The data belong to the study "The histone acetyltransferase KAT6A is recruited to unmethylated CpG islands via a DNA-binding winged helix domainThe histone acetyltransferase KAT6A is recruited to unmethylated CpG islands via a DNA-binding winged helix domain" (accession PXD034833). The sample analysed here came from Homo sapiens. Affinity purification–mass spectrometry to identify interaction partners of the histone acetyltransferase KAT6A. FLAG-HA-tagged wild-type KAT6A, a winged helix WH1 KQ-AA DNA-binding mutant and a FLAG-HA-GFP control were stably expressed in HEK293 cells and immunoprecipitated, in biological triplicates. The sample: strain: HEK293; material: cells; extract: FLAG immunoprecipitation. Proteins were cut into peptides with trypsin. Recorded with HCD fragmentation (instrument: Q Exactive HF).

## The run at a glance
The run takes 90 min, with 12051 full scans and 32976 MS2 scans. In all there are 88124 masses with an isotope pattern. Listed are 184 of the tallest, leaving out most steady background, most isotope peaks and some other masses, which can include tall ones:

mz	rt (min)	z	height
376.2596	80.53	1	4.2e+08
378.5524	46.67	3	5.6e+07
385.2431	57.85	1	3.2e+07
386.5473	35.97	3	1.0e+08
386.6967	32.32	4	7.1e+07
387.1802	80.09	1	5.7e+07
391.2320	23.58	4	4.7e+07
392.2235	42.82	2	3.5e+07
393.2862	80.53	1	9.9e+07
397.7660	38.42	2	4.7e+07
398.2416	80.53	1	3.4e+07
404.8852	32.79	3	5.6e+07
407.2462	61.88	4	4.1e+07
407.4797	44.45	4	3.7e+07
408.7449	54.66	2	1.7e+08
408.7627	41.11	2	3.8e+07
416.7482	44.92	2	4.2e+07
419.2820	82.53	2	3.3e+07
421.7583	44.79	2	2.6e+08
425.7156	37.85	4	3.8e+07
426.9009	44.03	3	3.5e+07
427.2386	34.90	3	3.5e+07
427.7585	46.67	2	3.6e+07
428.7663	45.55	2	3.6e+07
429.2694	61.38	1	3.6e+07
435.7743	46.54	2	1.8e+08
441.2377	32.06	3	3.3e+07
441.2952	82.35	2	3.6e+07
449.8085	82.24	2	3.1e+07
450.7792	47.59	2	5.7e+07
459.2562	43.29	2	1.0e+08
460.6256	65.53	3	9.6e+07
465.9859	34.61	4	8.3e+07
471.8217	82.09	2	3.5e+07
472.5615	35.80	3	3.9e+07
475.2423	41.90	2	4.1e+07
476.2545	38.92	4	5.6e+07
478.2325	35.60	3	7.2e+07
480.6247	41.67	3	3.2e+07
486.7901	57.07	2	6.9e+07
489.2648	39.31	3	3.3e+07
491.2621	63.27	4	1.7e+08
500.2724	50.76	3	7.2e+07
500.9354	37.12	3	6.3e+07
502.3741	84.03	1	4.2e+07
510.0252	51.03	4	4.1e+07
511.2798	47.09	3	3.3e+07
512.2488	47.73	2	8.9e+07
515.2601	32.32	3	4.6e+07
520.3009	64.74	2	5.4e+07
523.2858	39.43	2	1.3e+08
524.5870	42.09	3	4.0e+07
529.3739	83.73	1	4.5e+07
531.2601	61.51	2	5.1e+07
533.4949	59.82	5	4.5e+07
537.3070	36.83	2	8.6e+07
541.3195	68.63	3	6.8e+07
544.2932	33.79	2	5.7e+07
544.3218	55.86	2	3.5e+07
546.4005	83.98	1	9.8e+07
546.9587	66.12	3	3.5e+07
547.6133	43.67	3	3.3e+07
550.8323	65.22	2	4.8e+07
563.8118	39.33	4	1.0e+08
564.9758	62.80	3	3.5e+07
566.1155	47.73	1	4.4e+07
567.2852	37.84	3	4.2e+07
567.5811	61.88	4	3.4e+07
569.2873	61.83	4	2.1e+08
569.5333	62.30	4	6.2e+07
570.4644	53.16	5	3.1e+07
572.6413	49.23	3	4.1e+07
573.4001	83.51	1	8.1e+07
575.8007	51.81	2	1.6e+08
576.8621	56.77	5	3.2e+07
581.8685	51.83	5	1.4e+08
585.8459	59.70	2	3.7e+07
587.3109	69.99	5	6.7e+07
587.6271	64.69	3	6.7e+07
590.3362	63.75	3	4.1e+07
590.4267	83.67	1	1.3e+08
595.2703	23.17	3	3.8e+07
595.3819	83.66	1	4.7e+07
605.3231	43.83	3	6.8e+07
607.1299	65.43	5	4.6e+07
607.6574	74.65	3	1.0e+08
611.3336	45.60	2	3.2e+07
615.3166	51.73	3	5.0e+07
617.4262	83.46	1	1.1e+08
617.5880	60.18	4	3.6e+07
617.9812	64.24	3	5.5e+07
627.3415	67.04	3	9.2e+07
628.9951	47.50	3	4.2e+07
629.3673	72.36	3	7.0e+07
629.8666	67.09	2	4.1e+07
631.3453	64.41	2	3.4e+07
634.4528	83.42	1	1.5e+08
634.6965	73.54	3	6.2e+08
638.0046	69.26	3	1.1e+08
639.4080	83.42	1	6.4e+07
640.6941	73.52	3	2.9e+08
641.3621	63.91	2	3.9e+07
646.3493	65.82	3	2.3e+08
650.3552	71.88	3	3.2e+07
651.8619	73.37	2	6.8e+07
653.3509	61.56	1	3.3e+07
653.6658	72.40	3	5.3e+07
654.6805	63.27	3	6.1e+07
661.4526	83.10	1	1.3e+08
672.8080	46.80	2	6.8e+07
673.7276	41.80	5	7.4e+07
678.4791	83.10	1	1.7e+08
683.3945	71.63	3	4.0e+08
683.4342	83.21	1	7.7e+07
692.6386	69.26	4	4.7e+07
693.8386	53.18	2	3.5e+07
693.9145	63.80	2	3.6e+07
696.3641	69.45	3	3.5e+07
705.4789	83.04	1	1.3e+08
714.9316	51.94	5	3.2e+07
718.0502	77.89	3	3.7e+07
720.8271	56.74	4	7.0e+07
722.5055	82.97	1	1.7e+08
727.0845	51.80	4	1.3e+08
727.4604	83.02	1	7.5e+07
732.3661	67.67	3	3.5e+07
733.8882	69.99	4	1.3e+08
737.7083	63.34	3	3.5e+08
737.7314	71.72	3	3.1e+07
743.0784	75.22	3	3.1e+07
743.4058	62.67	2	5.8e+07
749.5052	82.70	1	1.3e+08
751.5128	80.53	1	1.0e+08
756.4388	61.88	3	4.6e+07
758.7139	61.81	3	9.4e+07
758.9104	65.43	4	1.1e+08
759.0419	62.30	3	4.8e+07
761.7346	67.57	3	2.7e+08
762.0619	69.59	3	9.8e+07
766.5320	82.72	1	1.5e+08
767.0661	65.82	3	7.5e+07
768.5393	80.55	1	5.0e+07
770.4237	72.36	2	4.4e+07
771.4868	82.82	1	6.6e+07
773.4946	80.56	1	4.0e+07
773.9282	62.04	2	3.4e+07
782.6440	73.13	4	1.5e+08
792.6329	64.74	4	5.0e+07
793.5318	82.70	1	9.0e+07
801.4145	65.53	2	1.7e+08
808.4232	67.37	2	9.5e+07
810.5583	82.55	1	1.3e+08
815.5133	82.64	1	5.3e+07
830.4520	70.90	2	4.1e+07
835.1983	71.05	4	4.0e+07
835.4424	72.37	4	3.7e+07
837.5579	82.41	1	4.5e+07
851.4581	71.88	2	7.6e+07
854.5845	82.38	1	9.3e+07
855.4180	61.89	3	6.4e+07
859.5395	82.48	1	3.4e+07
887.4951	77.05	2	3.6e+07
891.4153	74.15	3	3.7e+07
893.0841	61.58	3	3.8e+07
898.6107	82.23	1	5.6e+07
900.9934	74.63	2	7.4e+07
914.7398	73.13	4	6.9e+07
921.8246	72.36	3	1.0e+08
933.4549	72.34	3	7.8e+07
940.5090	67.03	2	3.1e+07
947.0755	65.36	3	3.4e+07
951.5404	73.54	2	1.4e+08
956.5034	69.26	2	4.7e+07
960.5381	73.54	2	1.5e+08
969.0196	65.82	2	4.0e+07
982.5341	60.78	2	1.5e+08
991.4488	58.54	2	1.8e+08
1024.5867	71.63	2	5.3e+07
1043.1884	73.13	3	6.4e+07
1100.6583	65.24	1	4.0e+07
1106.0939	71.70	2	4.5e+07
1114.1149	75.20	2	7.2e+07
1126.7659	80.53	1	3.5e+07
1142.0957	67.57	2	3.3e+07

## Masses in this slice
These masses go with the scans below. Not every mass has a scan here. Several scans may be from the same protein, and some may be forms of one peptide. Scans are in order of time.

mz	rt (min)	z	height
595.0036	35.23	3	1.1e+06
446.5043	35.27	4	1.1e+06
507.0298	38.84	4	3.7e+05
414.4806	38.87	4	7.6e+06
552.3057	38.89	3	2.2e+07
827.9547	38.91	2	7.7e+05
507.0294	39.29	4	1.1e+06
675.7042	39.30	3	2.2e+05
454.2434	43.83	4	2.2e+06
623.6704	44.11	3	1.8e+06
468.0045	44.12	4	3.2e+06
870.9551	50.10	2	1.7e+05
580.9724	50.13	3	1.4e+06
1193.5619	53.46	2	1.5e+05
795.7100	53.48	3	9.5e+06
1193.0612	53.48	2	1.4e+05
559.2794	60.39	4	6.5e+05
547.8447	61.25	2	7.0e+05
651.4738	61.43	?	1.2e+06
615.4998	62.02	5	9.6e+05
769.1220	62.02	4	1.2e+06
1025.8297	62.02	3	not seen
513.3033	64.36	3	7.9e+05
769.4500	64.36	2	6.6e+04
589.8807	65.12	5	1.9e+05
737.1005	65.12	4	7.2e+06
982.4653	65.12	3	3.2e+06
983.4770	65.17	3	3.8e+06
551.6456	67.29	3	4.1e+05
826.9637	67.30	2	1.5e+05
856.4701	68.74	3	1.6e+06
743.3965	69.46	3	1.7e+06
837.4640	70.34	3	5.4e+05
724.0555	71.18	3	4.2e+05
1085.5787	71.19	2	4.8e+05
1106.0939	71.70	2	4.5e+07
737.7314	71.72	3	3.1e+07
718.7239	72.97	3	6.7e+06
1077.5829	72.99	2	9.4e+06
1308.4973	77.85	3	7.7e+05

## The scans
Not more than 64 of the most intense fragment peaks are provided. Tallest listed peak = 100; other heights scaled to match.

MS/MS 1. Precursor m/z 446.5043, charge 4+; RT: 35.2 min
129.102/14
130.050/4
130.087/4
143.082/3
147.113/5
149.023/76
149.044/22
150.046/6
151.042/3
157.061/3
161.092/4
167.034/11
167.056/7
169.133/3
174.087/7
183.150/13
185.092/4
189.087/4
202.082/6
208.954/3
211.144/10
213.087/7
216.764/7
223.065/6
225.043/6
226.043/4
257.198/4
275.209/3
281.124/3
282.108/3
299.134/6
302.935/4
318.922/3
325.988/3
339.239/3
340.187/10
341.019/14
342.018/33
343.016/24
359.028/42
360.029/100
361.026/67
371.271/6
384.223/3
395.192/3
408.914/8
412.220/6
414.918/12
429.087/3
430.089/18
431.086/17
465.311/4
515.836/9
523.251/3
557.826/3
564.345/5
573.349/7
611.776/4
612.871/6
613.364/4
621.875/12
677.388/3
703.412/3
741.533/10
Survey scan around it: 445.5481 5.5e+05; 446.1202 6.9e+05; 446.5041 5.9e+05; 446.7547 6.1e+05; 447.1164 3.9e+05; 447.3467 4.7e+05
Peptide: NSPLEPDTSTPLKKKK
How sure: almost certain
Protein: Histone acetyltransferase KAT6A (KAT6A, Q92794)
What each peak is: {"y1-H2O+": 129.102, "y11++": 621.875, "y11+++": 414.918, "y6+": 741.533, "y9++": 515.836, "y10++": 573.349, "a2+": 174.087, "y11-H2O++": 612.871, "b2+": 202.082, "b4+": 412.220, "y6++": 371.271, "b3+": 299.134, "y1+": 147.113, "y10-H2O++": 564.345, "y1-NH3+": 130.087, "y2-H2O+": 257.198, "y8++": 465.311, "y11-NH3++": 613.364, "b3-H2O+": 281.124, "y2+": 275.209, "b4-NH3+": 395.192, "y12-H2O++": 677.388, "a4+": 384.223, "b5-H2O+": 523.251, "b3-NH3+": 282.108}

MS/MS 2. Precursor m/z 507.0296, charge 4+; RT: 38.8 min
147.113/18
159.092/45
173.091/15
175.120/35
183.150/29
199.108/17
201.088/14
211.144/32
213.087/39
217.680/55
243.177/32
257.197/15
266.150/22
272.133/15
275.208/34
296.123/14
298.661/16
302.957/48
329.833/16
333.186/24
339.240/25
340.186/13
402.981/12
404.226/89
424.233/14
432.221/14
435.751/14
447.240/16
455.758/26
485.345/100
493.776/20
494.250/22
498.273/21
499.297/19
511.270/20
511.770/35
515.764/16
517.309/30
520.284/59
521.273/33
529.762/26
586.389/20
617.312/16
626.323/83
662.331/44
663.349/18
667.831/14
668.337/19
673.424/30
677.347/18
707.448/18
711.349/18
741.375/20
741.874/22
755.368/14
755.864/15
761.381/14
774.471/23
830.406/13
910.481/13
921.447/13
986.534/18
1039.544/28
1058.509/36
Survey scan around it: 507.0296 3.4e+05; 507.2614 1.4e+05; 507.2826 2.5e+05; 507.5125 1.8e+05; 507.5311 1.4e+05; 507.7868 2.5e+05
Peptide: RDVKNSPLEPDTSTPLKK
How sure: almost certain
Protein: Histone acetyltransferase KAT6A (KAT6A, Q92794)
What each peak is: {"y4+": 485.345, "b11++": 626.323, "b9++": 520.284, "PD internal": 213.087, "b9-NH3++": 511.770, "y2+": 275.208, "y4++": 243.177, "PL internal": 211.144, "y6+": 673.424, "PL-CO internal": 183.150, "b9+": 1039.544, "b8++": 455.758, "PLK internal": 339.240, "y7+": 774.471, "y5+": 586.389, "y9++": 493.776, "b9-H2O++": 511.270, "b12-NH3++": 668.337, "b4+": 499.297, "b13-H2O++": 711.349, "y1+": 147.113, "y9+": 986.534, "TP internal": 199.108, "b5-NH3++": 298.661, "b8-NH3++": 447.240, "b11-H2O++": 617.312, "y2-H2O+": 257.197, "b2+": 272.133, "b12-H2O++": 667.831, "PLE internal": 340.186}

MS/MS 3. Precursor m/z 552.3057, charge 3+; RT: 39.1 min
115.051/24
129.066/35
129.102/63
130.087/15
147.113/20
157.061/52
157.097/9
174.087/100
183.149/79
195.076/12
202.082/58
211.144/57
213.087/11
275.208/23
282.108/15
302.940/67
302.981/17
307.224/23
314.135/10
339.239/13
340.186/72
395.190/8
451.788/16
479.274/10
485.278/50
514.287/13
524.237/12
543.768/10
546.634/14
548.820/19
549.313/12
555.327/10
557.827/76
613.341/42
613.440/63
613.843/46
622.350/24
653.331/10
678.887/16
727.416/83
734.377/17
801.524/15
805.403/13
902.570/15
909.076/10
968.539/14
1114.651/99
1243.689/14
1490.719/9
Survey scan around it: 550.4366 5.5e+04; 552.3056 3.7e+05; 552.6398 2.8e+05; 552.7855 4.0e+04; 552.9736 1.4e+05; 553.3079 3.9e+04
Against scan 1, this peptide measures about 128.09 Da lighter. Recurring here: that scan's b2+, y1+ and y2+. Shifted by that mass, divided by the ion's charge: scan 1's y6+ to 613.440 (y5+ here), y6++ to 307.224 (y5++ here), y9++ to 451.788 (y8++ here), y11++ to 557.827 (y10++ here).
Peptide: NSPLEPDTSTPLKKK
How sure: almost certain
Protein: Histone acetyltransferase KAT6A (KAT6A, Q92794)
What each peak is: {"a2+": 174.087, "y10+": 1114.651, "y13++": 727.416, "PL-CO internal": 183.149, "y10++": 557.827, "PLE internal": 340.186, "y5+": 613.440, "y1-H2O+": 129.102, "b2+": 202.082, "PL internal": 211.144, "y13+++": 485.278, "y11-NH3++": 613.843, "y11-H2O++": 613.341, "y11++": 622.350, "y5++": 307.224, "y2+": 275.208, "y1+": 147.113, "y10-H2O++": 548.820, "y8++": 451.788, "y12++": 678.887, "y8+": 902.570, "b3-NH3+": 282.108, "y7+": 801.524, "y1-NH3+": 130.087, "precursor-NH3+++": 546.634, "y11+": 1243.689, "PLK internal": 339.239, "y10-NH3++": 549.313, "b5-NH3+": 524.237, "PD internal": 213.087, "PDT internal": 314.135, "b4-NH3+": 395.190}

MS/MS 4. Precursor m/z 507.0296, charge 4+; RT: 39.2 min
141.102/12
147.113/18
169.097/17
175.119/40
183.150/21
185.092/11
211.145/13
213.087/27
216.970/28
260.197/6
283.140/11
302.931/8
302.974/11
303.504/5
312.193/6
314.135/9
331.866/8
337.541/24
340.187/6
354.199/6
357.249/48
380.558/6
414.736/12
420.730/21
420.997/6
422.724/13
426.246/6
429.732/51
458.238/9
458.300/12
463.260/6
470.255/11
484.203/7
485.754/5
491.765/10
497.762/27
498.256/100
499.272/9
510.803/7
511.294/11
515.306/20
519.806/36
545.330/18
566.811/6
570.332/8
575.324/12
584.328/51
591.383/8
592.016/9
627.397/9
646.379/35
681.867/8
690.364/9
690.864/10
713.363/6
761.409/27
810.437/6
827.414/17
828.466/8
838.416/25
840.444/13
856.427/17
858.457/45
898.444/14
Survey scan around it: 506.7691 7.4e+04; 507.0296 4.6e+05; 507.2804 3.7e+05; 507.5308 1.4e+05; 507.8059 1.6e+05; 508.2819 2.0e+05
Peptide: KRDVKNSPLEPDTSTPLK
How sure: almost certain
Protein: Histone acetyltransferase KAT6A (KAT6A, Q92794)
What each peak is: {"y8++": 429.732, "b10++": 584.328, "y3+": 357.249, "y8+": 858.457, "b9++": 519.806, "y6+": 646.379, "PD internal": 213.087, "y7+": 761.409, "y8-H2O++": 420.730, "PL-CO internal": 183.150, "y1+": 147.113, "y5+": 545.330, "y8-H2O+": 840.444, "PL internal": 211.145, "b7++": 414.736, "b10-H2O++": 575.324, "y4+": 458.300, "b9-NH3++": 511.294, "SP internal": 185.092, "y13-H2O++": 690.864, "b5+": 627.397, "PDT internal": 314.135, "b12++": 690.364, "b7+": 828.466, "b9-H2O++": 510.803, "b8++": 463.260, "y2+": 260.197, "PLE internal": 340.187, "TPL internal": 312.193}

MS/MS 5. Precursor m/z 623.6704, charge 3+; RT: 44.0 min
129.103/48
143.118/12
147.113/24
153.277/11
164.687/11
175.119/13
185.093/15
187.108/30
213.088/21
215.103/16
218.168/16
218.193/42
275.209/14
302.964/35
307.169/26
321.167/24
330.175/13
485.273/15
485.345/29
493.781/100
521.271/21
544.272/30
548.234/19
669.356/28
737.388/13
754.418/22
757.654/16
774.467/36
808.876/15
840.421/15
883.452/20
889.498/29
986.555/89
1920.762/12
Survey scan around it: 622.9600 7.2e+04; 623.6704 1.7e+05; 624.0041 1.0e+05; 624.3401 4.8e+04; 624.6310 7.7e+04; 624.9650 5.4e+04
Against scan 2, this peptide measures about 156.10 Da lighter. Shared peaks include that scan's y1+, y2+, y4+, y7+, y9+ and y9++. Shifted by that mass: scan 2's b9+ to 883.452 (b8+ here).
Peptide: DVKNSPLEPDTSTPLKK
How sure: almost certain
Protein: Histone acetyltransferase KAT6A (KAT6A, Q92794)
What each peak is: {"y9++": 493.781, "y9+": 986.555, "y1-H2O+": 129.103, "y7+": 774.467, "b5+": 544.272, "a2+": 187.108, "y4+": 485.345, "y8+": 889.498, "y1+": 147.113, "b6++": 321.167, "b7+": 754.418, "PD internal": 213.088, "b8+": 883.452, "b2+": 215.103, "SP internal": 185.093, "y9-NH3++": 485.273, "y2+": 275.209, "KNS internal": 330.175, "b7-NH3+": 737.388}

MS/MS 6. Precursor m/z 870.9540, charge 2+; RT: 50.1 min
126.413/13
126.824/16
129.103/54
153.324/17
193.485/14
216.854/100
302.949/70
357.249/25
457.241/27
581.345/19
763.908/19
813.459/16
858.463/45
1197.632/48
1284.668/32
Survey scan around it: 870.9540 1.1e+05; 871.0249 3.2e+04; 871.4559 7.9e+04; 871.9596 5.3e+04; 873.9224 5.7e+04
Peptide: DVKNSPLEPDTSTPLK
How sure: highly likely
Protein: Histone acetyltransferase KAT6A (KAT6A, Q92794)
What each peak is: {"y1-H2O+": 129.103, "y11+": 1197.632, "y8+": 858.463, "y12+": 1284.668, "b4+": 457.241, "y3+": 357.249, "y14++": 763.908}

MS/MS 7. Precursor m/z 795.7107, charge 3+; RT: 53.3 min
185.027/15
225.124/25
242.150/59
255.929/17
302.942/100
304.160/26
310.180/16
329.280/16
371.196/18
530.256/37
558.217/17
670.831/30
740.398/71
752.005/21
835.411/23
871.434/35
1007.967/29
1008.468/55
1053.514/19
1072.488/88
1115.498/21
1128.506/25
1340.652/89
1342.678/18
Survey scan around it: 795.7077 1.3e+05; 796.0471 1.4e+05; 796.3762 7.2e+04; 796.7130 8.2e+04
Peptide: IQESEETVEPKEDMPLPEER
How sure: highly likely
Protein: Histone acetyltransferase KAT6A (KAT6A, Q92794)
What each peak is: {"y11+": 1340.652, "y18++": 1072.488, "y6+": 740.398, "b2+": 242.150, "y17++ isotope": 1008.468, "y4+": 530.256, "y7+": 871.434, "y11++": 670.831, "y17++": 1007.967, "y2+": 304.160, "b2-NH3+": 225.124, "y14++": 835.411, "y9+": 1115.498, "b3+": 371.196}

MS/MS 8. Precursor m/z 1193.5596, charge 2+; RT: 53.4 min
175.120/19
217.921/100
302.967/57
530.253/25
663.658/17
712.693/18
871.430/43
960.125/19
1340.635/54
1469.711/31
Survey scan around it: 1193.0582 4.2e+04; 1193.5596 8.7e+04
Peptide: IQESEETVEPKEDMPLPEER selected as M+1
How sure: highly likely
Protein: Histone acetyltransferase KAT6A (KAT6A, Q92794)
What each peak is: {"y11+": 1340.635, "y7+": 871.430, "y12+": 1469.711, "y4+": 530.253, "y1+": 175.120}

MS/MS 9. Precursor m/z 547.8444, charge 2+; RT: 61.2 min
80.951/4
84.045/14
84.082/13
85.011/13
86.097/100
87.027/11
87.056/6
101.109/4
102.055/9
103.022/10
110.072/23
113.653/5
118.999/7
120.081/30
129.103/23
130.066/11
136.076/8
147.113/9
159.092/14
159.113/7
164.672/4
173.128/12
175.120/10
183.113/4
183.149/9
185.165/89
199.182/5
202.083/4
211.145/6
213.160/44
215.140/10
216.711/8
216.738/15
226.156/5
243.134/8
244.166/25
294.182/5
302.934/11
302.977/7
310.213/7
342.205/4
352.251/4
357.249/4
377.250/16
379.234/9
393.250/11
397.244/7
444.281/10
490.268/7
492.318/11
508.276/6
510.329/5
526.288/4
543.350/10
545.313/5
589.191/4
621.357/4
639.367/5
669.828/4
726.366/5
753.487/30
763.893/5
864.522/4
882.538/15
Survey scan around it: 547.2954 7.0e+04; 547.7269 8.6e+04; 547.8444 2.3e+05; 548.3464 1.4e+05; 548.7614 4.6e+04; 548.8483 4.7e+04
Peptide: VIEPIVSIPK
How sure: almost certain
Protein: Histone acetyltransferase KAT6A (KAT6A, Q92794)
What each peak is: {"immonium L/I": 86.097, "a2+": 185.165, "b2+": 213.160, "y7+": 753.487, "y2+": 244.166, "y1-H2O+": 129.103, "y7++": 377.250, "y8+": 882.538, "immonium E-H2O": 84.045, "immonium K-NH3": 84.082, "y5+": 543.350, "IE-CO internal": 215.140, "y4+": 444.281, "PI-CO internal": 183.149, "y1+": 147.113, "immonium E": 102.055, "IE internal": 243.134, "PIV internal": 310.213, "PIVS internal": 397.244, "PI internal": 211.145, "y2-H2O+": 226.156, "PIVSI internal": 510.329, "b3+": 342.205, "y3+": 357.249, "y8-H2O+": 864.522, "immonium K": 101.109}

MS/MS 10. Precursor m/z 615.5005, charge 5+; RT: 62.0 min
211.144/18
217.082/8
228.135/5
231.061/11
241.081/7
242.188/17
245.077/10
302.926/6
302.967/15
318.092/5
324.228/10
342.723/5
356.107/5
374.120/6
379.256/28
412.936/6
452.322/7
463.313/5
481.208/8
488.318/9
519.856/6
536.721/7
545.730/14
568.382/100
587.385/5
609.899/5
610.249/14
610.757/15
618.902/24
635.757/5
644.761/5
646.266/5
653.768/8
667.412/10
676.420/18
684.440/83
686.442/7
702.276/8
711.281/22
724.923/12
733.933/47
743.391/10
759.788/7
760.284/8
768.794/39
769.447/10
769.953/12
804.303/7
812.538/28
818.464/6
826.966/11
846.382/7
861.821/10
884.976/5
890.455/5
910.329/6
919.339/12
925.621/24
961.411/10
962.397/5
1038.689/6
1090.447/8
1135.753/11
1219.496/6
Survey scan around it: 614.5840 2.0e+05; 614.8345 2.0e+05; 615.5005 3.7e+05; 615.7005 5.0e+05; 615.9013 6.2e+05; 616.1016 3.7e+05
Peptide: KSKDEEEDEESDDADDTPILKPVSLLR
How sure: almost certain
Protein: Histone acetyltransferase KAT6A (KAT6A, Q92794)
What each peak is: {"y10++": 568.382, "y6+": 684.440, "y13++": 733.933, "b13++": 768.794, "y7+": 812.538, "y10+++": 379.256, "y8+": 925.621, "y11++": 618.902, "b12++": 711.281, "PI internal": 211.144, "y12++": 676.420, "LK internal": 242.188, "b9++": 545.730, "b10++": 610.249, "b16++": 919.339, "y13-H2O++": 724.923, "y14++ isotope": 769.953, "y15++": 826.966, "DD internal": 231.061, "y10+": 1135.753, "PIL internal": 324.228, "b15++": 861.821, "y6-NH3+": 667.412, "y14++": 769.447, "DE internal": 245.077, "b8+": 961.411, "y4+": 488.318, "b12-H2O++": 702.276, "b8++": 481.208, "b11++": 653.768, "b9+": 1090.447, "b13-NH3++": 760.284, "ES internal": 217.082, "b13-H2O++": 759.788, "b9-H2O++": 536.721, "b7+": 846.382, "b14++": 804.303, "PILK internal": 452.322, "DEE internal": 374.120, "y11+++": 412.936, "y9+": 1038.689, "y9++": 519.856, "b10+": 1219.496, "b16-H2O++": 910.329, "y8++": 463.313, "y6++": 342.723, "SDD internal": 318.092, "b11-H2O++": 644.761, "DEE-H2O internal": 356.107, "y11-H2O++": 609.899, "y5+": 587.385}

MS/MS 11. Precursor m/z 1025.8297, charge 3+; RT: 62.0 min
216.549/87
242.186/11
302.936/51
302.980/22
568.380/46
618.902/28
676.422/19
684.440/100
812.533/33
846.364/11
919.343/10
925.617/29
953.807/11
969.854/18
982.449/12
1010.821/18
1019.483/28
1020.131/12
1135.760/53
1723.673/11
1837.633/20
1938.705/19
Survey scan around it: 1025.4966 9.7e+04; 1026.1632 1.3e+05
Peptide: KSKDEEEDEESDDADDTPILKPVSLLR selected as M+2
How sure: about even
Protein: Histone acetyltransferase KAT6A (KAT6A, Q92794), if the peptide is right
What each peak is: {"y6+": 684.440, "y10+": 1135.760, "y10++": 568.380, "y7+": 812.533, "y8+": 925.617, "y11++": 618.902, "precursor-NH3+++": 1019.483, "y12++": 676.422, "b17+": 1938.705, "b17++": 969.854, "LK internal": 242.186, "b16++": 919.343}

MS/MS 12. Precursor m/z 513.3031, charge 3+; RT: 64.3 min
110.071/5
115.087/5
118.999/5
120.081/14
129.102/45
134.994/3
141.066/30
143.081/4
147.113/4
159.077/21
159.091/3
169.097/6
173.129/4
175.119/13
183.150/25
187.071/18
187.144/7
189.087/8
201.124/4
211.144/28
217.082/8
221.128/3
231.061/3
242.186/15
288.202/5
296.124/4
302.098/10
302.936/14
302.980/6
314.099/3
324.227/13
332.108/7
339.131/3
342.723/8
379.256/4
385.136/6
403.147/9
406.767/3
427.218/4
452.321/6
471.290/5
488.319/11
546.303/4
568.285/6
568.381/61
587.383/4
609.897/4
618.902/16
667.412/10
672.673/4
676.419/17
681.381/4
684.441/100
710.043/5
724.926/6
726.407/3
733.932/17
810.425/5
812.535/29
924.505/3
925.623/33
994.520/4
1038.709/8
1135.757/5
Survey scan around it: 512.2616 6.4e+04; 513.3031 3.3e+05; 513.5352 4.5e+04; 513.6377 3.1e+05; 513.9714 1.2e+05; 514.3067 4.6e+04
Against scan 10, this peptide measures about 1535.58 Da lighter. Recurring here: scan 10's y7+, y8+, y9+, y10+, y10++, y11++, y12++ and y13++.
Peptide: ADDTPILKPVSLLR
How sure: almost certain
Protein: Histone acetyltransferase KAT6A (KAT6A, Q92794)
What each peak is: {"y6+": 684.441, "y10++": 568.381, "y8+": 925.623, "y7+": 812.535, "PI internal": 211.144, "PI-CO internal": 183.150, "a2+": 159.077, "b2+": 187.071, "y13++": 733.932, "y12++": 676.419, "y11++": 618.902, "LK internal": 242.186, "PIL internal": 324.227, "y1+": 175.119, "y4+": 488.319, "y6-NH3+": 667.412, "b3+": 302.098, "b4+": 403.147, "DT internal": 217.082, "y9+": 1038.709, "DT-CO internal": 189.087, "y6++": 342.723, "DDT internal": 332.108, "b4-H2O+": 385.136, "PILK internal": 452.321, "y13-H2O++": 724.926, "y2+": 288.202, "y10+": 1135.757, "y4-NH3+": 471.290, "y5+": 587.383, "SL-CO internal": 173.129, "SL internal": 201.124, "DTPI internal": 427.218, "y11-H2O++": 609.897, "DDT-H2O internal": 314.099, "y7++": 406.767, "DD internal": 231.061}

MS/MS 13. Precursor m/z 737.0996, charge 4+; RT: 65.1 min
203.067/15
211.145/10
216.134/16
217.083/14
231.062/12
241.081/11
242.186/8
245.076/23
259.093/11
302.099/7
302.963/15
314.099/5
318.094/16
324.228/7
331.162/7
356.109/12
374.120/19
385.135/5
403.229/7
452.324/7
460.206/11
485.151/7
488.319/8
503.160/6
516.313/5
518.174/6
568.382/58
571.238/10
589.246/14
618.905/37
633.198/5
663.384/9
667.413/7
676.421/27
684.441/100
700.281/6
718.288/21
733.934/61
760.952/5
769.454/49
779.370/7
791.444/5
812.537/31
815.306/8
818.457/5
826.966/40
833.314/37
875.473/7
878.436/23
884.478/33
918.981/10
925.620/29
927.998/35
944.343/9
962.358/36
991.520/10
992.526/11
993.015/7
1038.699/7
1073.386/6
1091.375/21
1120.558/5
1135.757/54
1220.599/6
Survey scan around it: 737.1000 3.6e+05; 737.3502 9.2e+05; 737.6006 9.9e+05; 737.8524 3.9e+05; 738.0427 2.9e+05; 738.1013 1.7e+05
Compared with scan 10, the neutral mass is about 128.10 Da lighter. The peaks in common include scan 10's y9+, y10+, y10++, y11++, y12++, y13++, y14++ and y15++. Shifted by that mass: that scan's b7+ to 718.288 (b6+ here), b8+ to 833.314 (b7+ here), b9+ to 962.358 (b8+ here).
Peptide: SKDEEEDEESDDADDTPILKPVSLLR
How sure: almost certain
Protein: Histone acetyltransferase KAT6A (KAT6A, Q92794)
What each peak is: {"y6+": 684.441, "y13++": 733.934, "y10++": 568.382, "y10+": 1135.757, "y14++": 769.454, "y15++": 826.966, "y11++": 618.905, "b7+": 833.314, "b8+": 962.358, "y17++": 927.998, "y16++": 884.478, "y7+": 812.537, "y8+": 925.620, "y12++": 676.421, "DE internal": 245.076, "b6+": 718.288, "DEE internal": 374.120, "SDD internal": 318.094, "b2+": 216.134, "SD internal": 203.067, "b5+": 589.246, "ES internal": 217.083, "DD internal": 231.062, "DEE-H2O internal": 356.109, "EE internal": 259.093, "EE-H2O internal": 241.081, "y18++": 992.526, "b4+": 460.206, "b5-H2O+": 571.238, "PI internal": 211.145, "y17-H2O++": 918.981, "b8-H2O+": 944.343, "b7-H2O+": 815.306, "LK internal": 242.186, "y4+": 488.319, "PIL internal": 324.228, "PILK internal": 452.324, "b3+": 331.162, "DDA internal": 302.099, "y6-NH3+": 667.413, "y9+": 1038.699, "y16-H2O++": 875.473, "b6-H2O+": 700.281, "b9-H2O+": 1073.386, "DEEE internal": 503.160, "y15-NH3++": 818.457}
Another precursor seems to contribute: LGEHNIDVLEGNEQFINAAK/3 at m/z 737.71, with y4+ 403.229, y5+ 516.313, y6+ 663.384, b7+ 779.370, y7+ 791.444, b8+ 878.436, b9+ 991.520, b10+ 1120.558, y11+ 1220.599

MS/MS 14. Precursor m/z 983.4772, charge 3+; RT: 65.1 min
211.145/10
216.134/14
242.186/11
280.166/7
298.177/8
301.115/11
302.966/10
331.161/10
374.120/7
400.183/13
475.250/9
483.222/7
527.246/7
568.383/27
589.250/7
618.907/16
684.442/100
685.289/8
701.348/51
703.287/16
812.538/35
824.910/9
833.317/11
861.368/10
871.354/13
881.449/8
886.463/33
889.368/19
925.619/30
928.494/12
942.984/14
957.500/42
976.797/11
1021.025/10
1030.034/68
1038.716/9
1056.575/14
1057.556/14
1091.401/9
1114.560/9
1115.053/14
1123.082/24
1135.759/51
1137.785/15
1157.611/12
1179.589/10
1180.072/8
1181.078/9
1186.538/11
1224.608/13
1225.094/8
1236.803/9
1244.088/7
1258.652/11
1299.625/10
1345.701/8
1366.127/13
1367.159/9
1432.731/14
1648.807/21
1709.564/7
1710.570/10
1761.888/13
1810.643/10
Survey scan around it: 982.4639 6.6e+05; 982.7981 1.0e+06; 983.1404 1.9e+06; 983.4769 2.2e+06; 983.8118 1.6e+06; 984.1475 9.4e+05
Peptide: SKDEEEDEESDDADDTPILKPVSLLR selected as M+3
How sure: highly likely
Protein: Histone acetyltransferase KAT6A (KAT6A, Q92794)
What each peak is: {"y6+": 684.442, "y10+": 1135.759, "y7+": 812.538, "y8+": 925.619, "y10++": 568.383, "y11++": 618.907, "b2+": 216.134, "y20++ isotope": 1115.053, "precursor-NH3+++": 976.797, "b7+": 833.317, "b3+": 331.161, "b16+": 1810.643, "b15+ isotope": 1710.570, "y20++": 1114.560, "b9+": 1091.401, "y11+": 1236.803, "y9+": 1038.716, "DEE internal": 374.120, "b5+": 589.250, "b15+": 1709.564}

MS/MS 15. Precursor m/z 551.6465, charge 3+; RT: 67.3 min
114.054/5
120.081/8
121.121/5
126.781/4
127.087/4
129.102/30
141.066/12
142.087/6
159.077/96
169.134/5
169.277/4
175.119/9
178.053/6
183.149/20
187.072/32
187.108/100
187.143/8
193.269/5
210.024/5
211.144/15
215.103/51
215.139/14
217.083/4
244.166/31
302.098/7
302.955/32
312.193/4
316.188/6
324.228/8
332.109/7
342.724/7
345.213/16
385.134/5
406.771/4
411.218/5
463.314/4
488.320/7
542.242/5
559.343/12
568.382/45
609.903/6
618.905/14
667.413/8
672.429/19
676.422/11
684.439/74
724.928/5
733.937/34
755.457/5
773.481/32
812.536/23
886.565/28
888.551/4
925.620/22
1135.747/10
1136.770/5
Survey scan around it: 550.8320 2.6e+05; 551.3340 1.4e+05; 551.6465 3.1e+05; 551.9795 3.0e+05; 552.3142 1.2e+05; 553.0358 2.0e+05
Compared with scan 12, this peptide measures about 115.03 Da heavier. The peaks in common include that scan's y7+, y7++, y8+, y10+, y10++, y11++, y12++ and y13++. Moved by the same mass: that scan's b2+ to 302.098 (b3+ here).
Peptide: DADDTPILKPVSLLR
How sure: almost certain
Protein: Histone acetyltransferase KAT6A (KAT6A, Q92794)
What each peak is: {"VS internal": 187.108, "a2+": 159.077, "y6+": 684.439, "y10++": 568.382, "y13++": 733.937, "b2+": 187.072, "y7+": 812.536, "y8+": 925.620, "PI-CO internal": 183.149, "PI internal": 211.144, "y11++": 618.905, "y12++": 676.422, "y10+": 1135.747, "y1+": 175.119, "y6-NH3+": 667.413, "PIL internal": 324.228, "y4+": 488.320, "y6++": 342.724, "DDT internal": 332.109, "b3+": 302.098, "y11-H2O++": 609.903, "y13-H2O++": 724.928, "TPI internal": 312.193, "y7++": 406.771, "y8++": 463.314, "DT internal": 217.083}

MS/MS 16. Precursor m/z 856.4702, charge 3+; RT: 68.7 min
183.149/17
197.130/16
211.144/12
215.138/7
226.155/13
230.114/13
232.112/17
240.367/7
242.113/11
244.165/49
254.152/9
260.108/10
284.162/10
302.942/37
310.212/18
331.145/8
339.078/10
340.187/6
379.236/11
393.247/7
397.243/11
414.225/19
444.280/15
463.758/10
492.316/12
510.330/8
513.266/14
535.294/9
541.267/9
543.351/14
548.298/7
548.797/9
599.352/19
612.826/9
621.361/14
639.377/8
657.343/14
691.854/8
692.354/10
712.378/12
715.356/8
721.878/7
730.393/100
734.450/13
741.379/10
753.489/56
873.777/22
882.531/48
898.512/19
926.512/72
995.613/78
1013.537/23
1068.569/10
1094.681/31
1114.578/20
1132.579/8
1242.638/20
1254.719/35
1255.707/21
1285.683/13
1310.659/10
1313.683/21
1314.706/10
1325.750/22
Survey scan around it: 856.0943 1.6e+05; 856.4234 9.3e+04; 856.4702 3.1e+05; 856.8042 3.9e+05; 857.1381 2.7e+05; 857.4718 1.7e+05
Against scan 9, this peptide measures about 1472.71 Da heavier. Recurring here: that scan's y2+, y4+, y5+, y7+ and y8+.
Peptide: LSREIMPVSTQAC(+57.02)VIEPIVSIPK
How sure: almost certain
Protein: Histone acetyltransferase KAT6A (KAT6A, Q92794)
What each peak is: {"b6+": 730.393, "y9+": 995.613, "b8+": 926.512, "y7+": 753.489, "y2+": 244.165, "y8+": 882.531, "y11+": 1254.719, "y10+": 1094.681, "b9+": 1013.537, "y12+": 1325.750, "b12+": 1313.683, "b10+": 1114.578, "b11+": 1242.638, "b7++": 414.225, "a8+": 898.512, "b5+": 599.352, "PIV internal": 310.212, "PI-CO internal": 183.149, "C(+57.02)V-CO internal": 232.112, "PV internal": 197.130, "y4+": 444.280, "b12++": 657.343, "y5+": 543.351, "PVSTQ internal": 513.266, "y2-H2O+": 226.155, "TQ internal": 230.114, "PI internal": 211.144, "b6-H2O+": 712.378, "PIVS internal": 397.243, "C(+57.02)V internal": 260.108, "PVS internal": 284.162, "b8++": 463.758, "b10-H2O++": 548.797, "b11-H2O++": 612.826, "AC(+57.02)V internal": 331.145, "PIVSI internal": 510.330, "IEP internal": 340.187}

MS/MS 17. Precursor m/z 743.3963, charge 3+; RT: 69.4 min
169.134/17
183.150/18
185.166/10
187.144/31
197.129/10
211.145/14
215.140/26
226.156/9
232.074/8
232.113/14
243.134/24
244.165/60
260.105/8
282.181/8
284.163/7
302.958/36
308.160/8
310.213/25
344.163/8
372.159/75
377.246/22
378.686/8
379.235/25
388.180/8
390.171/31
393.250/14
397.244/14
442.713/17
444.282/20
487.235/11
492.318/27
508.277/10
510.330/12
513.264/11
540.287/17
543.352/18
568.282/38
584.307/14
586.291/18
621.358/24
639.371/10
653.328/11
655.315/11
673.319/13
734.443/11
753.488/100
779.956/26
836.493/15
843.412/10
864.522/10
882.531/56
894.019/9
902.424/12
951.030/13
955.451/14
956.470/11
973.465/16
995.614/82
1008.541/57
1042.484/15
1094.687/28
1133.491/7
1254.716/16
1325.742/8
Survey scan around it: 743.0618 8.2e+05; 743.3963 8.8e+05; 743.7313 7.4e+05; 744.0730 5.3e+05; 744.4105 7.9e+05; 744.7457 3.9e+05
Peptide: EIM(+15.99)PVSTQAC(+57.02)VIEPIVSIPK selected as M+1
How sure: almost certain
Protein: Histone acetyltransferase KAT6A (KAT6A, Q92794)
What each peak is: {"y7+": 753.488, "y9+": 995.614, "b3-H2O+": 372.159, "y2+": 244.165, "y8+": 882.531, "b5-H2O+": 568.282, "b3+": 390.171, "y10+": 1094.687, "a2+": 215.140, "PIV internal": 310.213, "b2+": 243.134, "y7++": 377.246, "y4+": 444.282, "PI-CO internal": 183.150, "y5+": 543.352, "b5+": 586.291, "PV-CO internal": 169.134, "b9+": 973.465, "y11+": 1254.716, "PI internal": 211.145, "PIVS internal": 397.244, "PVSTQA internal": 584.307, "b9-H2O+": 955.451, "C(+57.02)V-CO internal": 232.113, "b6+": 673.319, "PIVSI internal": 510.330, "b8+": 902.424, "b6-H2O+": 655.315, "PVSTQ internal": 513.264, "y8-H2O+": 864.522, "PV internal": 197.129, "y2-H2O+": 226.156, "STQA internal": 388.180, "M(+15.99)PV internal": 344.163, "y12+": 1325.742, "C(+57.02)V internal": 260.105, "AC(+57.02) internal": 232.074, "PVS internal": 284.163, "b10+": 1133.491}

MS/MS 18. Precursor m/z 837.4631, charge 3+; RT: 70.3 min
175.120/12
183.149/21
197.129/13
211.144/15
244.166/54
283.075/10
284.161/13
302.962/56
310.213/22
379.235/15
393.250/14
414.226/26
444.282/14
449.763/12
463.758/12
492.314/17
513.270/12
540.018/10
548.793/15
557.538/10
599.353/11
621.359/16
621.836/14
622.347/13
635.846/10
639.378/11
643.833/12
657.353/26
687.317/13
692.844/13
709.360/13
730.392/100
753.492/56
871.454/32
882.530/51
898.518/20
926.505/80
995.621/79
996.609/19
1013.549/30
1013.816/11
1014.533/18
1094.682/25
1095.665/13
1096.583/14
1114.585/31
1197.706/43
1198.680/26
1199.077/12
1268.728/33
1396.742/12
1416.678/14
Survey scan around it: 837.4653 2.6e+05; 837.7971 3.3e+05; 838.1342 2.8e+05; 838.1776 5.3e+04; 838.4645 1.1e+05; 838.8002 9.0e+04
Compared with scan 16, the neutral mass is about 57.02 Da lighter. Shared peaks include scan 16's b10+, b12++, y2+, y4+, y7+, y8+, y9+ and y10+. Moved by the same mass: scan 16's y11+ to 1197.706, y12+ to 1268.728.
Peptide: LSREIMPVSTQACVIEPIVSIPK
How sure: almost certain
Protein: Histone acetyltransferase KAT6A (KAT6A, Q92794)
What each peak is: {"b6+": 730.392, "b8+": 926.505, "y9+": 995.621, "y7+": 753.492, "y2+": 244.166, "y8+": 882.530, "y11+": 1197.706, "y12+": 1268.728, "b10+": 1114.585, "b9+": 1013.549, "b12++": 657.353, "b7++": 414.226, "y10+": 1094.682, "PIV internal": 310.213, "PI-CO internal": 183.149, "a8+": 898.518, "b10-H2O++": 548.793, "PI internal": 211.144, "y4+": 444.282, "b11++": 621.836, "b10-H2O+": 1096.583, "b13+": 1416.678, "PVS internal": 284.161, "PV internal": 197.129, "b8++": 463.758, "PVSTQ internal": 513.270, "b5+": 599.353}

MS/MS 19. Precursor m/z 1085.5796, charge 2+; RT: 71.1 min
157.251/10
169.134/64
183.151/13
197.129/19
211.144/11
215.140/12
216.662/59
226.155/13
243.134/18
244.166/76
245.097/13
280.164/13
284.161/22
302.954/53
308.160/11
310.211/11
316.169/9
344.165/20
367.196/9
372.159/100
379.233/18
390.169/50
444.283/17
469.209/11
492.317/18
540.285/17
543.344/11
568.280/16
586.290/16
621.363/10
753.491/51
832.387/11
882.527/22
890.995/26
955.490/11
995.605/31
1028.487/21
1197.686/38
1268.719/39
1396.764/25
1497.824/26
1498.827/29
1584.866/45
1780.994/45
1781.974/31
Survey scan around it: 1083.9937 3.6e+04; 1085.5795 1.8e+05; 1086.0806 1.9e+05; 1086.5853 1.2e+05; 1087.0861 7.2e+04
Relative to scan 18, the neutral mass is about 340.22 Da lighter. The peaks in common include that scan's y2+, y4+, y7+, y8+, y9+, y11+ and y12+. Shifted by that mass: scan 18's b6+ to 390.169 (b3+ here), b8+ to 586.290 (b5+ here).
Peptide: EIM(+15.99)PVSTQACVIEPIVSIPK
How sure: almost certain
Protein: Histone acetyltransferase KAT6A (KAT6A, Q92794)
What each peak is: {"b3-H2O+": 372.159, "y2+": 244.166, "PV-CO internal": 169.134, "y7+": 753.491, "b3+": 390.169, "y17+": 1780.994, "y15+": 1584.866, "y12+": 1268.719, "y11+": 1197.686, "y9+": 995.605, "y14+ isotope": 1498.827, "y14+": 1497.824, "y17++": 890.995, "y13+": 1396.764, "y8+": 882.527, "PVS internal": 284.161, "M(+15.99)PV internal": 344.165, "PV internal": 197.129, "b2+": 243.134, "y4+": 444.283, "b5+": 586.290, "b5-H2O+": 568.280, "y2-H2O+": 226.155, "M(+15.99)P internal": 245.097, "PI-CO internal": 183.151, "a2+": 215.140, "PIV internal": 310.211, "PI internal": 211.144, "y5+": 543.344, "b4-H2O+": 469.209, "CVI internal": 316.169}

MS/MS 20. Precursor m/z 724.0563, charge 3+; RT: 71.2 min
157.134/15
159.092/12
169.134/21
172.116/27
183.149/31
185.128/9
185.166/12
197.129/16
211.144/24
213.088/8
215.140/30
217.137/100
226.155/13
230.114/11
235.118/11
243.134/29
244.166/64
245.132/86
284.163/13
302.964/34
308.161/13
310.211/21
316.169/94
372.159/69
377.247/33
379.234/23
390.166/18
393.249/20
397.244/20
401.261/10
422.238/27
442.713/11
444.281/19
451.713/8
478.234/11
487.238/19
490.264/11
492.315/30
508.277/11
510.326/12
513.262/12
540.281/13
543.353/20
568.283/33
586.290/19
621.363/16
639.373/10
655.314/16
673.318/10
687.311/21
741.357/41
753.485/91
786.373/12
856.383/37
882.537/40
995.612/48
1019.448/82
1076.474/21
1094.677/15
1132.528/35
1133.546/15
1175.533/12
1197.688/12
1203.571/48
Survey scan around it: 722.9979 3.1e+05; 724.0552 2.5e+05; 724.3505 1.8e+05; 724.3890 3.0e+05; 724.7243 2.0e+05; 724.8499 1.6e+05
Same neutral mass as scan 19, at another charge and at about the same time. Recurring here: that scan's b5+, y2+, y4+, y5+, y7+, y8+, y9+ and y11+.
Peptide: EIM(+15.99)PVSTQACVIEPIVSIPK
How sure: almost certain
Protein: Histone acetyltransferase KAT6A (KAT6A, Q92794)
What each peak is: {"CVI internal": 316.169, "y7+": 753.485, "b3-H2O+": 372.159, "y2+": 244.166, "y9+": 995.612, "y8+": 882.537, "b5-H2O+": 568.283, "y7++": 377.247, "a2+": 215.140, "b2+": 243.134, "PIV internal": 310.211, "b10+": 1076.474, "y5+": 543.353, "PIVS internal": 397.244, "y4+": 444.281, "b5+": 586.290, "b3+": 390.166, "b6-H2O+": 655.314, "y10+": 1094.677, "y2-H2O+": 226.155, "y11+": 1197.688, "PVSTQ internal": 513.262, "PIVSI internal": 510.326, "b11+": 1175.533, "b6+": 673.318}

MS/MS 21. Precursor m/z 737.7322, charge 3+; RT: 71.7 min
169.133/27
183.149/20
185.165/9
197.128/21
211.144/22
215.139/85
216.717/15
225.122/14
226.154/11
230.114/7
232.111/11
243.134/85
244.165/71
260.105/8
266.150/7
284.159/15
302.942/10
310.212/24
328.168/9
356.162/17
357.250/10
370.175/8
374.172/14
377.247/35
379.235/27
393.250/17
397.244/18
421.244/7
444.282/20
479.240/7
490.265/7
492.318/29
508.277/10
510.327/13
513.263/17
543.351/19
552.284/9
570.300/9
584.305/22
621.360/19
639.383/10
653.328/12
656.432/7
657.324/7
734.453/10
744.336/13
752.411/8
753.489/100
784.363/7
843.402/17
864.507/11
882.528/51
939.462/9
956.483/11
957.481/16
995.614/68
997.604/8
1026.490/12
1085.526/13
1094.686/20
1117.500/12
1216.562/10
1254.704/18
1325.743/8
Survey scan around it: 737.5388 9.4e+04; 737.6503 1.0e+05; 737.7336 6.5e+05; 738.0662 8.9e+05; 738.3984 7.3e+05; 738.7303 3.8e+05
Relative to scan 20, this peptide measures about 41.03 Da heavier. The peaks in common include scan 20's y2+, y4+, y5+, y7+, y7++, y8+, y9+ and y10+. Shifted by that mass: that scan's b10+ to 1117.500, b11+ to 1216.562.
Peptide: EIMPVSTQAC(+57.02)VIEPIVSIPK
How sure: almost certain
Protein: Histone acetyltransferase KAT6A (KAT6A, Q92794)
What each peak is: {"y7+": 753.489, "a2+": 215.139, "b2+": 243.134, "y2+": 244.165, "y9+": 995.614, "y8+": 882.528, "y7++": 377.247, "PV-CO internal": 169.133, "PIV internal": 310.212, "PVSTQA internal": 584.305, "PI internal": 211.144, "PV internal": 197.128, "y4+": 444.282, "PI-CO internal": 183.149, "y10+": 1094.686, "y5+": 543.351, "PIVS internal": 397.244, "y11+": 1254.704, "PVSTQ internal": 513.263, "b3-H2O+": 356.162, "b9+": 957.481, "PVS internal": 284.159, "b3+": 374.172, "b2-H2O+": 225.122, "PIVSI internal": 510.327, "b10+": 1117.500, "y8-H2O+": 864.507, "y2-H2O+": 226.154, "C(+57.02)V-CO internal": 232.111, "b11+": 1216.562, "y3+": 357.250, "b5+": 570.300, "b9-H2O+": 939.462, "b5-H2O+": 552.284, "MPV internal": 328.168, "C(+57.02)V internal": 260.105, "y12+": 1325.743, "TQ internal": 230.114, "y6+": 656.432, "b6+": 657.324, "PVS-H2O internal": 266.150}

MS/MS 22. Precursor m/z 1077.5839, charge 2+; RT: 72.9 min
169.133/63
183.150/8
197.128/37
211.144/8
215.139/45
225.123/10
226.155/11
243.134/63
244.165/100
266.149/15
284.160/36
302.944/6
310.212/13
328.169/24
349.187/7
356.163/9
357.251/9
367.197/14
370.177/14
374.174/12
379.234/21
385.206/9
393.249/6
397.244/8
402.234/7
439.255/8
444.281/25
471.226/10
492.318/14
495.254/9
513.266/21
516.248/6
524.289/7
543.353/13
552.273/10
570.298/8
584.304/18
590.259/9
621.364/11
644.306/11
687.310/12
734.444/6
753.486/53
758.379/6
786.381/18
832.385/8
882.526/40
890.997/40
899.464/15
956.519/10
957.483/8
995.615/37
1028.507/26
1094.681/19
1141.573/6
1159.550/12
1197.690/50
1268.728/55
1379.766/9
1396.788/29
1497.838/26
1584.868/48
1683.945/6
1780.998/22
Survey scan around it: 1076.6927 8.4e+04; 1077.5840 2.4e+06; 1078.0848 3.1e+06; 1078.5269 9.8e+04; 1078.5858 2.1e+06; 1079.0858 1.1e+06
Compared with scan 21, the neutral mass is about 57.02 Da lighter. Shared peaks include that scan's y2+, y3+, y4+, y5+, y7+, y8+, y9+ and y10+. Moved by the same mass: scan 21's b11+ to 1159.550, y11+ to 1197.690, y12+ to 1268.728.
Peptide: EIMPVSTQACVIEPIVSIPK
How sure: almost certain
Protein: Histone acetyltransferase KAT6A (KAT6A, Q92794)
What each peak is: {"y2+": 244.165, "b2+": 243.134, "PV-CO internal": 169.133, "y12+": 1268.728, "y7+": 753.486, "y11+": 1197.690, "y15+": 1584.868, "a2+": 215.139, "y8+": 882.526, "y17++": 890.997, "y9+": 995.615, "PV internal": 197.128, "PVS internal": 284.160, "y13+": 1396.788, "y14+": 1497.838, "y4+": 444.281, "MPV internal": 328.169, "y17+": 1780.998, "PVSTQ internal": 513.266, "y10+": 1094.681, "PVSTQA internal": 584.304, "PVS-H2O internal": 266.149, "y5+": 543.353, "PIV internal": 310.212, "b11+": 1159.550, "b3+": 374.174, "y2-H2O+": 226.155, "y18++": 956.519, "b2-H2O+": 225.123, "b4+": 471.226, "PVST internal": 385.206, "y13-NH3+": 1379.766, "b3-H2O+": 356.163, "y3+": 357.251, "VIEP internal": 439.255, "b5+": 570.298, "b9+": 957.483, "PI internal": 211.144, "PI-CO internal": 183.150, "PIVS internal": 397.244, "y16+": 1683.945, "b7+": 758.379}

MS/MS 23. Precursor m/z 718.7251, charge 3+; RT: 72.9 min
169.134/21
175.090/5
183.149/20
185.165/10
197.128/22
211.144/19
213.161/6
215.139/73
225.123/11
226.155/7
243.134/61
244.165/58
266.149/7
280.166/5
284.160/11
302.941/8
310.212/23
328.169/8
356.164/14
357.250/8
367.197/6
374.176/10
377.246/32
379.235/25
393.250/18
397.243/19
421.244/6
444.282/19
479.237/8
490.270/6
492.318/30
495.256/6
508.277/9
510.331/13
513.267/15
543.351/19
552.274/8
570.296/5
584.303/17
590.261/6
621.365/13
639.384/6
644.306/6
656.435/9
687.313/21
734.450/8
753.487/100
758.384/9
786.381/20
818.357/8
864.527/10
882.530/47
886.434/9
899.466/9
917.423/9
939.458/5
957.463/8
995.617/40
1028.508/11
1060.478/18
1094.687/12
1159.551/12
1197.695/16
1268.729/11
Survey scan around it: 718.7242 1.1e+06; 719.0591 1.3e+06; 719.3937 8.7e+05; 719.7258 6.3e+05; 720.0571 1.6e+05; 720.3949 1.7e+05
Same neutral mass as scan 22, in a different charge state and at about the same time. Recurring here: scan 22's y4+, y5+, y7+, y8+, y9+, y10+, y11+ and y12+.
Peptide: EIMPVSTQACVIEPIVSIPK
How sure: almost certain
Protein: Histone acetyltransferase KAT6A (KAT6A, Q92794)
What each peak is: {"y7+": 753.487, "a2+": 215.139, "b2+": 243.134, "y2+": 244.165, "y8+": 882.530, "y9+": 995.617, "y7++": 377.246, "PIV internal": 310.212, "PV internal": 197.128, "PV-CO internal": 169.134, "PI-CO internal": 183.149, "y4+": 444.282, "y5+": 543.351, "PIVS internal": 397.243, "PI internal": 211.144, "b10+": 1060.478, "PVSTQA internal": 584.303, "y11+": 1197.695, "PVSTQ internal": 513.267, "b3-H2O+": 356.164, "PIVSI internal": 510.331, "y10+": 1094.687, "b11+": 1159.551, "PVS internal": 284.160, "y12+": 1268.729, "b2-H2O+": 225.123, "b3+": 374.176, "VI-CO internal": 185.165, "y8-H2O+": 864.527, "y6+": 656.435, "b8+": 886.434, "b9+": 957.463, "y3+": 357.250, "MPV internal": 328.169, "y2-H2O+": 226.155, "PVS-H2O internal": 266.149, "VI internal": 213.161, "b5+": 570.296, "b9-H2O+": 939.458}

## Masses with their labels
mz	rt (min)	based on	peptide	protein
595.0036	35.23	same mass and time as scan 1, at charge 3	NSPLEPDTSTPLKKKK	KAT6A
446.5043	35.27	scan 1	NSPLEPDTSTPLKKKK	KAT6A
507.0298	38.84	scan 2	RDVKNSPLEPDTSTPLKK	KAT6A
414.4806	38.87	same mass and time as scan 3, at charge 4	NSPLEPDTSTPLKKK	KAT6A
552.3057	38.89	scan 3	NSPLEPDTSTPLKKK	KAT6A
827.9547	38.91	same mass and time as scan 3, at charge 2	NSPLEPDTSTPLKKK	KAT6A
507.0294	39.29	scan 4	KRDVKNSPLEPDTSTPLK	KAT6A
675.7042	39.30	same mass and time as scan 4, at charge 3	KRDVKNSPLEPDTSTPLK	KAT6A
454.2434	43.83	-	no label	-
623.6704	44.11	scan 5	DVKNSPLEPDTSTPLKK	KAT6A
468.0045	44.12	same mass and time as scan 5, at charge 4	DVKNSPLEPDTSTPLKK	KAT6A
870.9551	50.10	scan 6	DVKNSPLEPDTSTPLK	KAT6A
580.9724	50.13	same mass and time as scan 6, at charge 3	DVKNSPLEPDTSTPLK	KAT6A
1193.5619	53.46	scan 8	IQESEETVEPKEDMPLPEER selected as M+1	KAT6A
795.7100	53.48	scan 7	IQESEETVEPKEDMPLPEER	KAT6A
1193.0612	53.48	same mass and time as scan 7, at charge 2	IQESEETVEPKEDMPLPEER	KAT6A
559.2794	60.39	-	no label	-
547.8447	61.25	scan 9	VIEPIVSIPK	KAT6A
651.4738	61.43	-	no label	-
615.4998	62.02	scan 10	KSKDEEEDEESDDADDTPILKPVSLLR	KAT6A
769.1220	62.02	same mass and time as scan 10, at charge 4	KSKDEEEDEESDDADDTPILKPVSLLR	KAT6A
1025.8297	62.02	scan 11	KSKDEEEDEESDDADDTPILKPVSLLR selected as M+2 (uncertain)	KAT6A, if the peptide is right
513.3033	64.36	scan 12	ADDTPILKPVSLLR	KAT6A
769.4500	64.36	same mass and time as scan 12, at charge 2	ADDTPILKPVSLLR	KAT6A
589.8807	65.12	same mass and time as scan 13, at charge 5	SKDEEEDEESDDADDTPILKPVSLLR	KAT6A
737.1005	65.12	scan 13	SKDEEEDEESDDADDTPILKPVSLLR	KAT6A
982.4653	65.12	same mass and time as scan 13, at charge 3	SKDEEEDEESDDADDTPILKPVSLLR	KAT6A
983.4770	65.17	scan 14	SKDEEEDEESDDADDTPILKPVSLLR selected as M+3	KAT6A
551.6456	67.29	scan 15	DADDTPILKPVSLLR	KAT6A
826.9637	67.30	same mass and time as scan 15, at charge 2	DADDTPILKPVSLLR	KAT6A
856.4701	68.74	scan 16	LSREIMPVSTQAC(+57.02)VIEPIVSIPK	KAT6A
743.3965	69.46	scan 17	EIM(+15.99)PVSTQAC(+57.02)VIEPIVSIPK selected as M+1	KAT6A
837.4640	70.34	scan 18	LSREIMPVSTQACVIEPIVSIPK	KAT6A
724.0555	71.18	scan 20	EIM(+15.99)PVSTQACVIEPIVSIPK	KAT6A
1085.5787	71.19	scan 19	EIM(+15.99)PVSTQACVIEPIVSIPK	KAT6A
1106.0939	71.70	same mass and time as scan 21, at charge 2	EIMPVSTQAC(+57.02)VIEPIVSIPK	KAT6A
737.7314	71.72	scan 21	EIMPVSTQAC(+57.02)VIEPIVSIPK	KAT6A
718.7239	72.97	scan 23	EIMPVSTQACVIEPIVSIPK	KAT6A
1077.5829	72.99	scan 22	EIMPVSTQACVIEPIVSIPK	KAT6A
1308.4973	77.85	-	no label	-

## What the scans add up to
- Scans 1, 2, 3, 4, 5, 6, 7, 8, 9, 10, 12, 13, 14, 15, 16, 17, 18, 19, 20, 21, 22 and 23: 14 peptides of Histone acetyltransferase KAT6A (KAT6A, Q92794). These scans cover residues 1103-1150, 1175-1197 and 1204-1223 of its 2004 residues. Scan 11 may belong here too.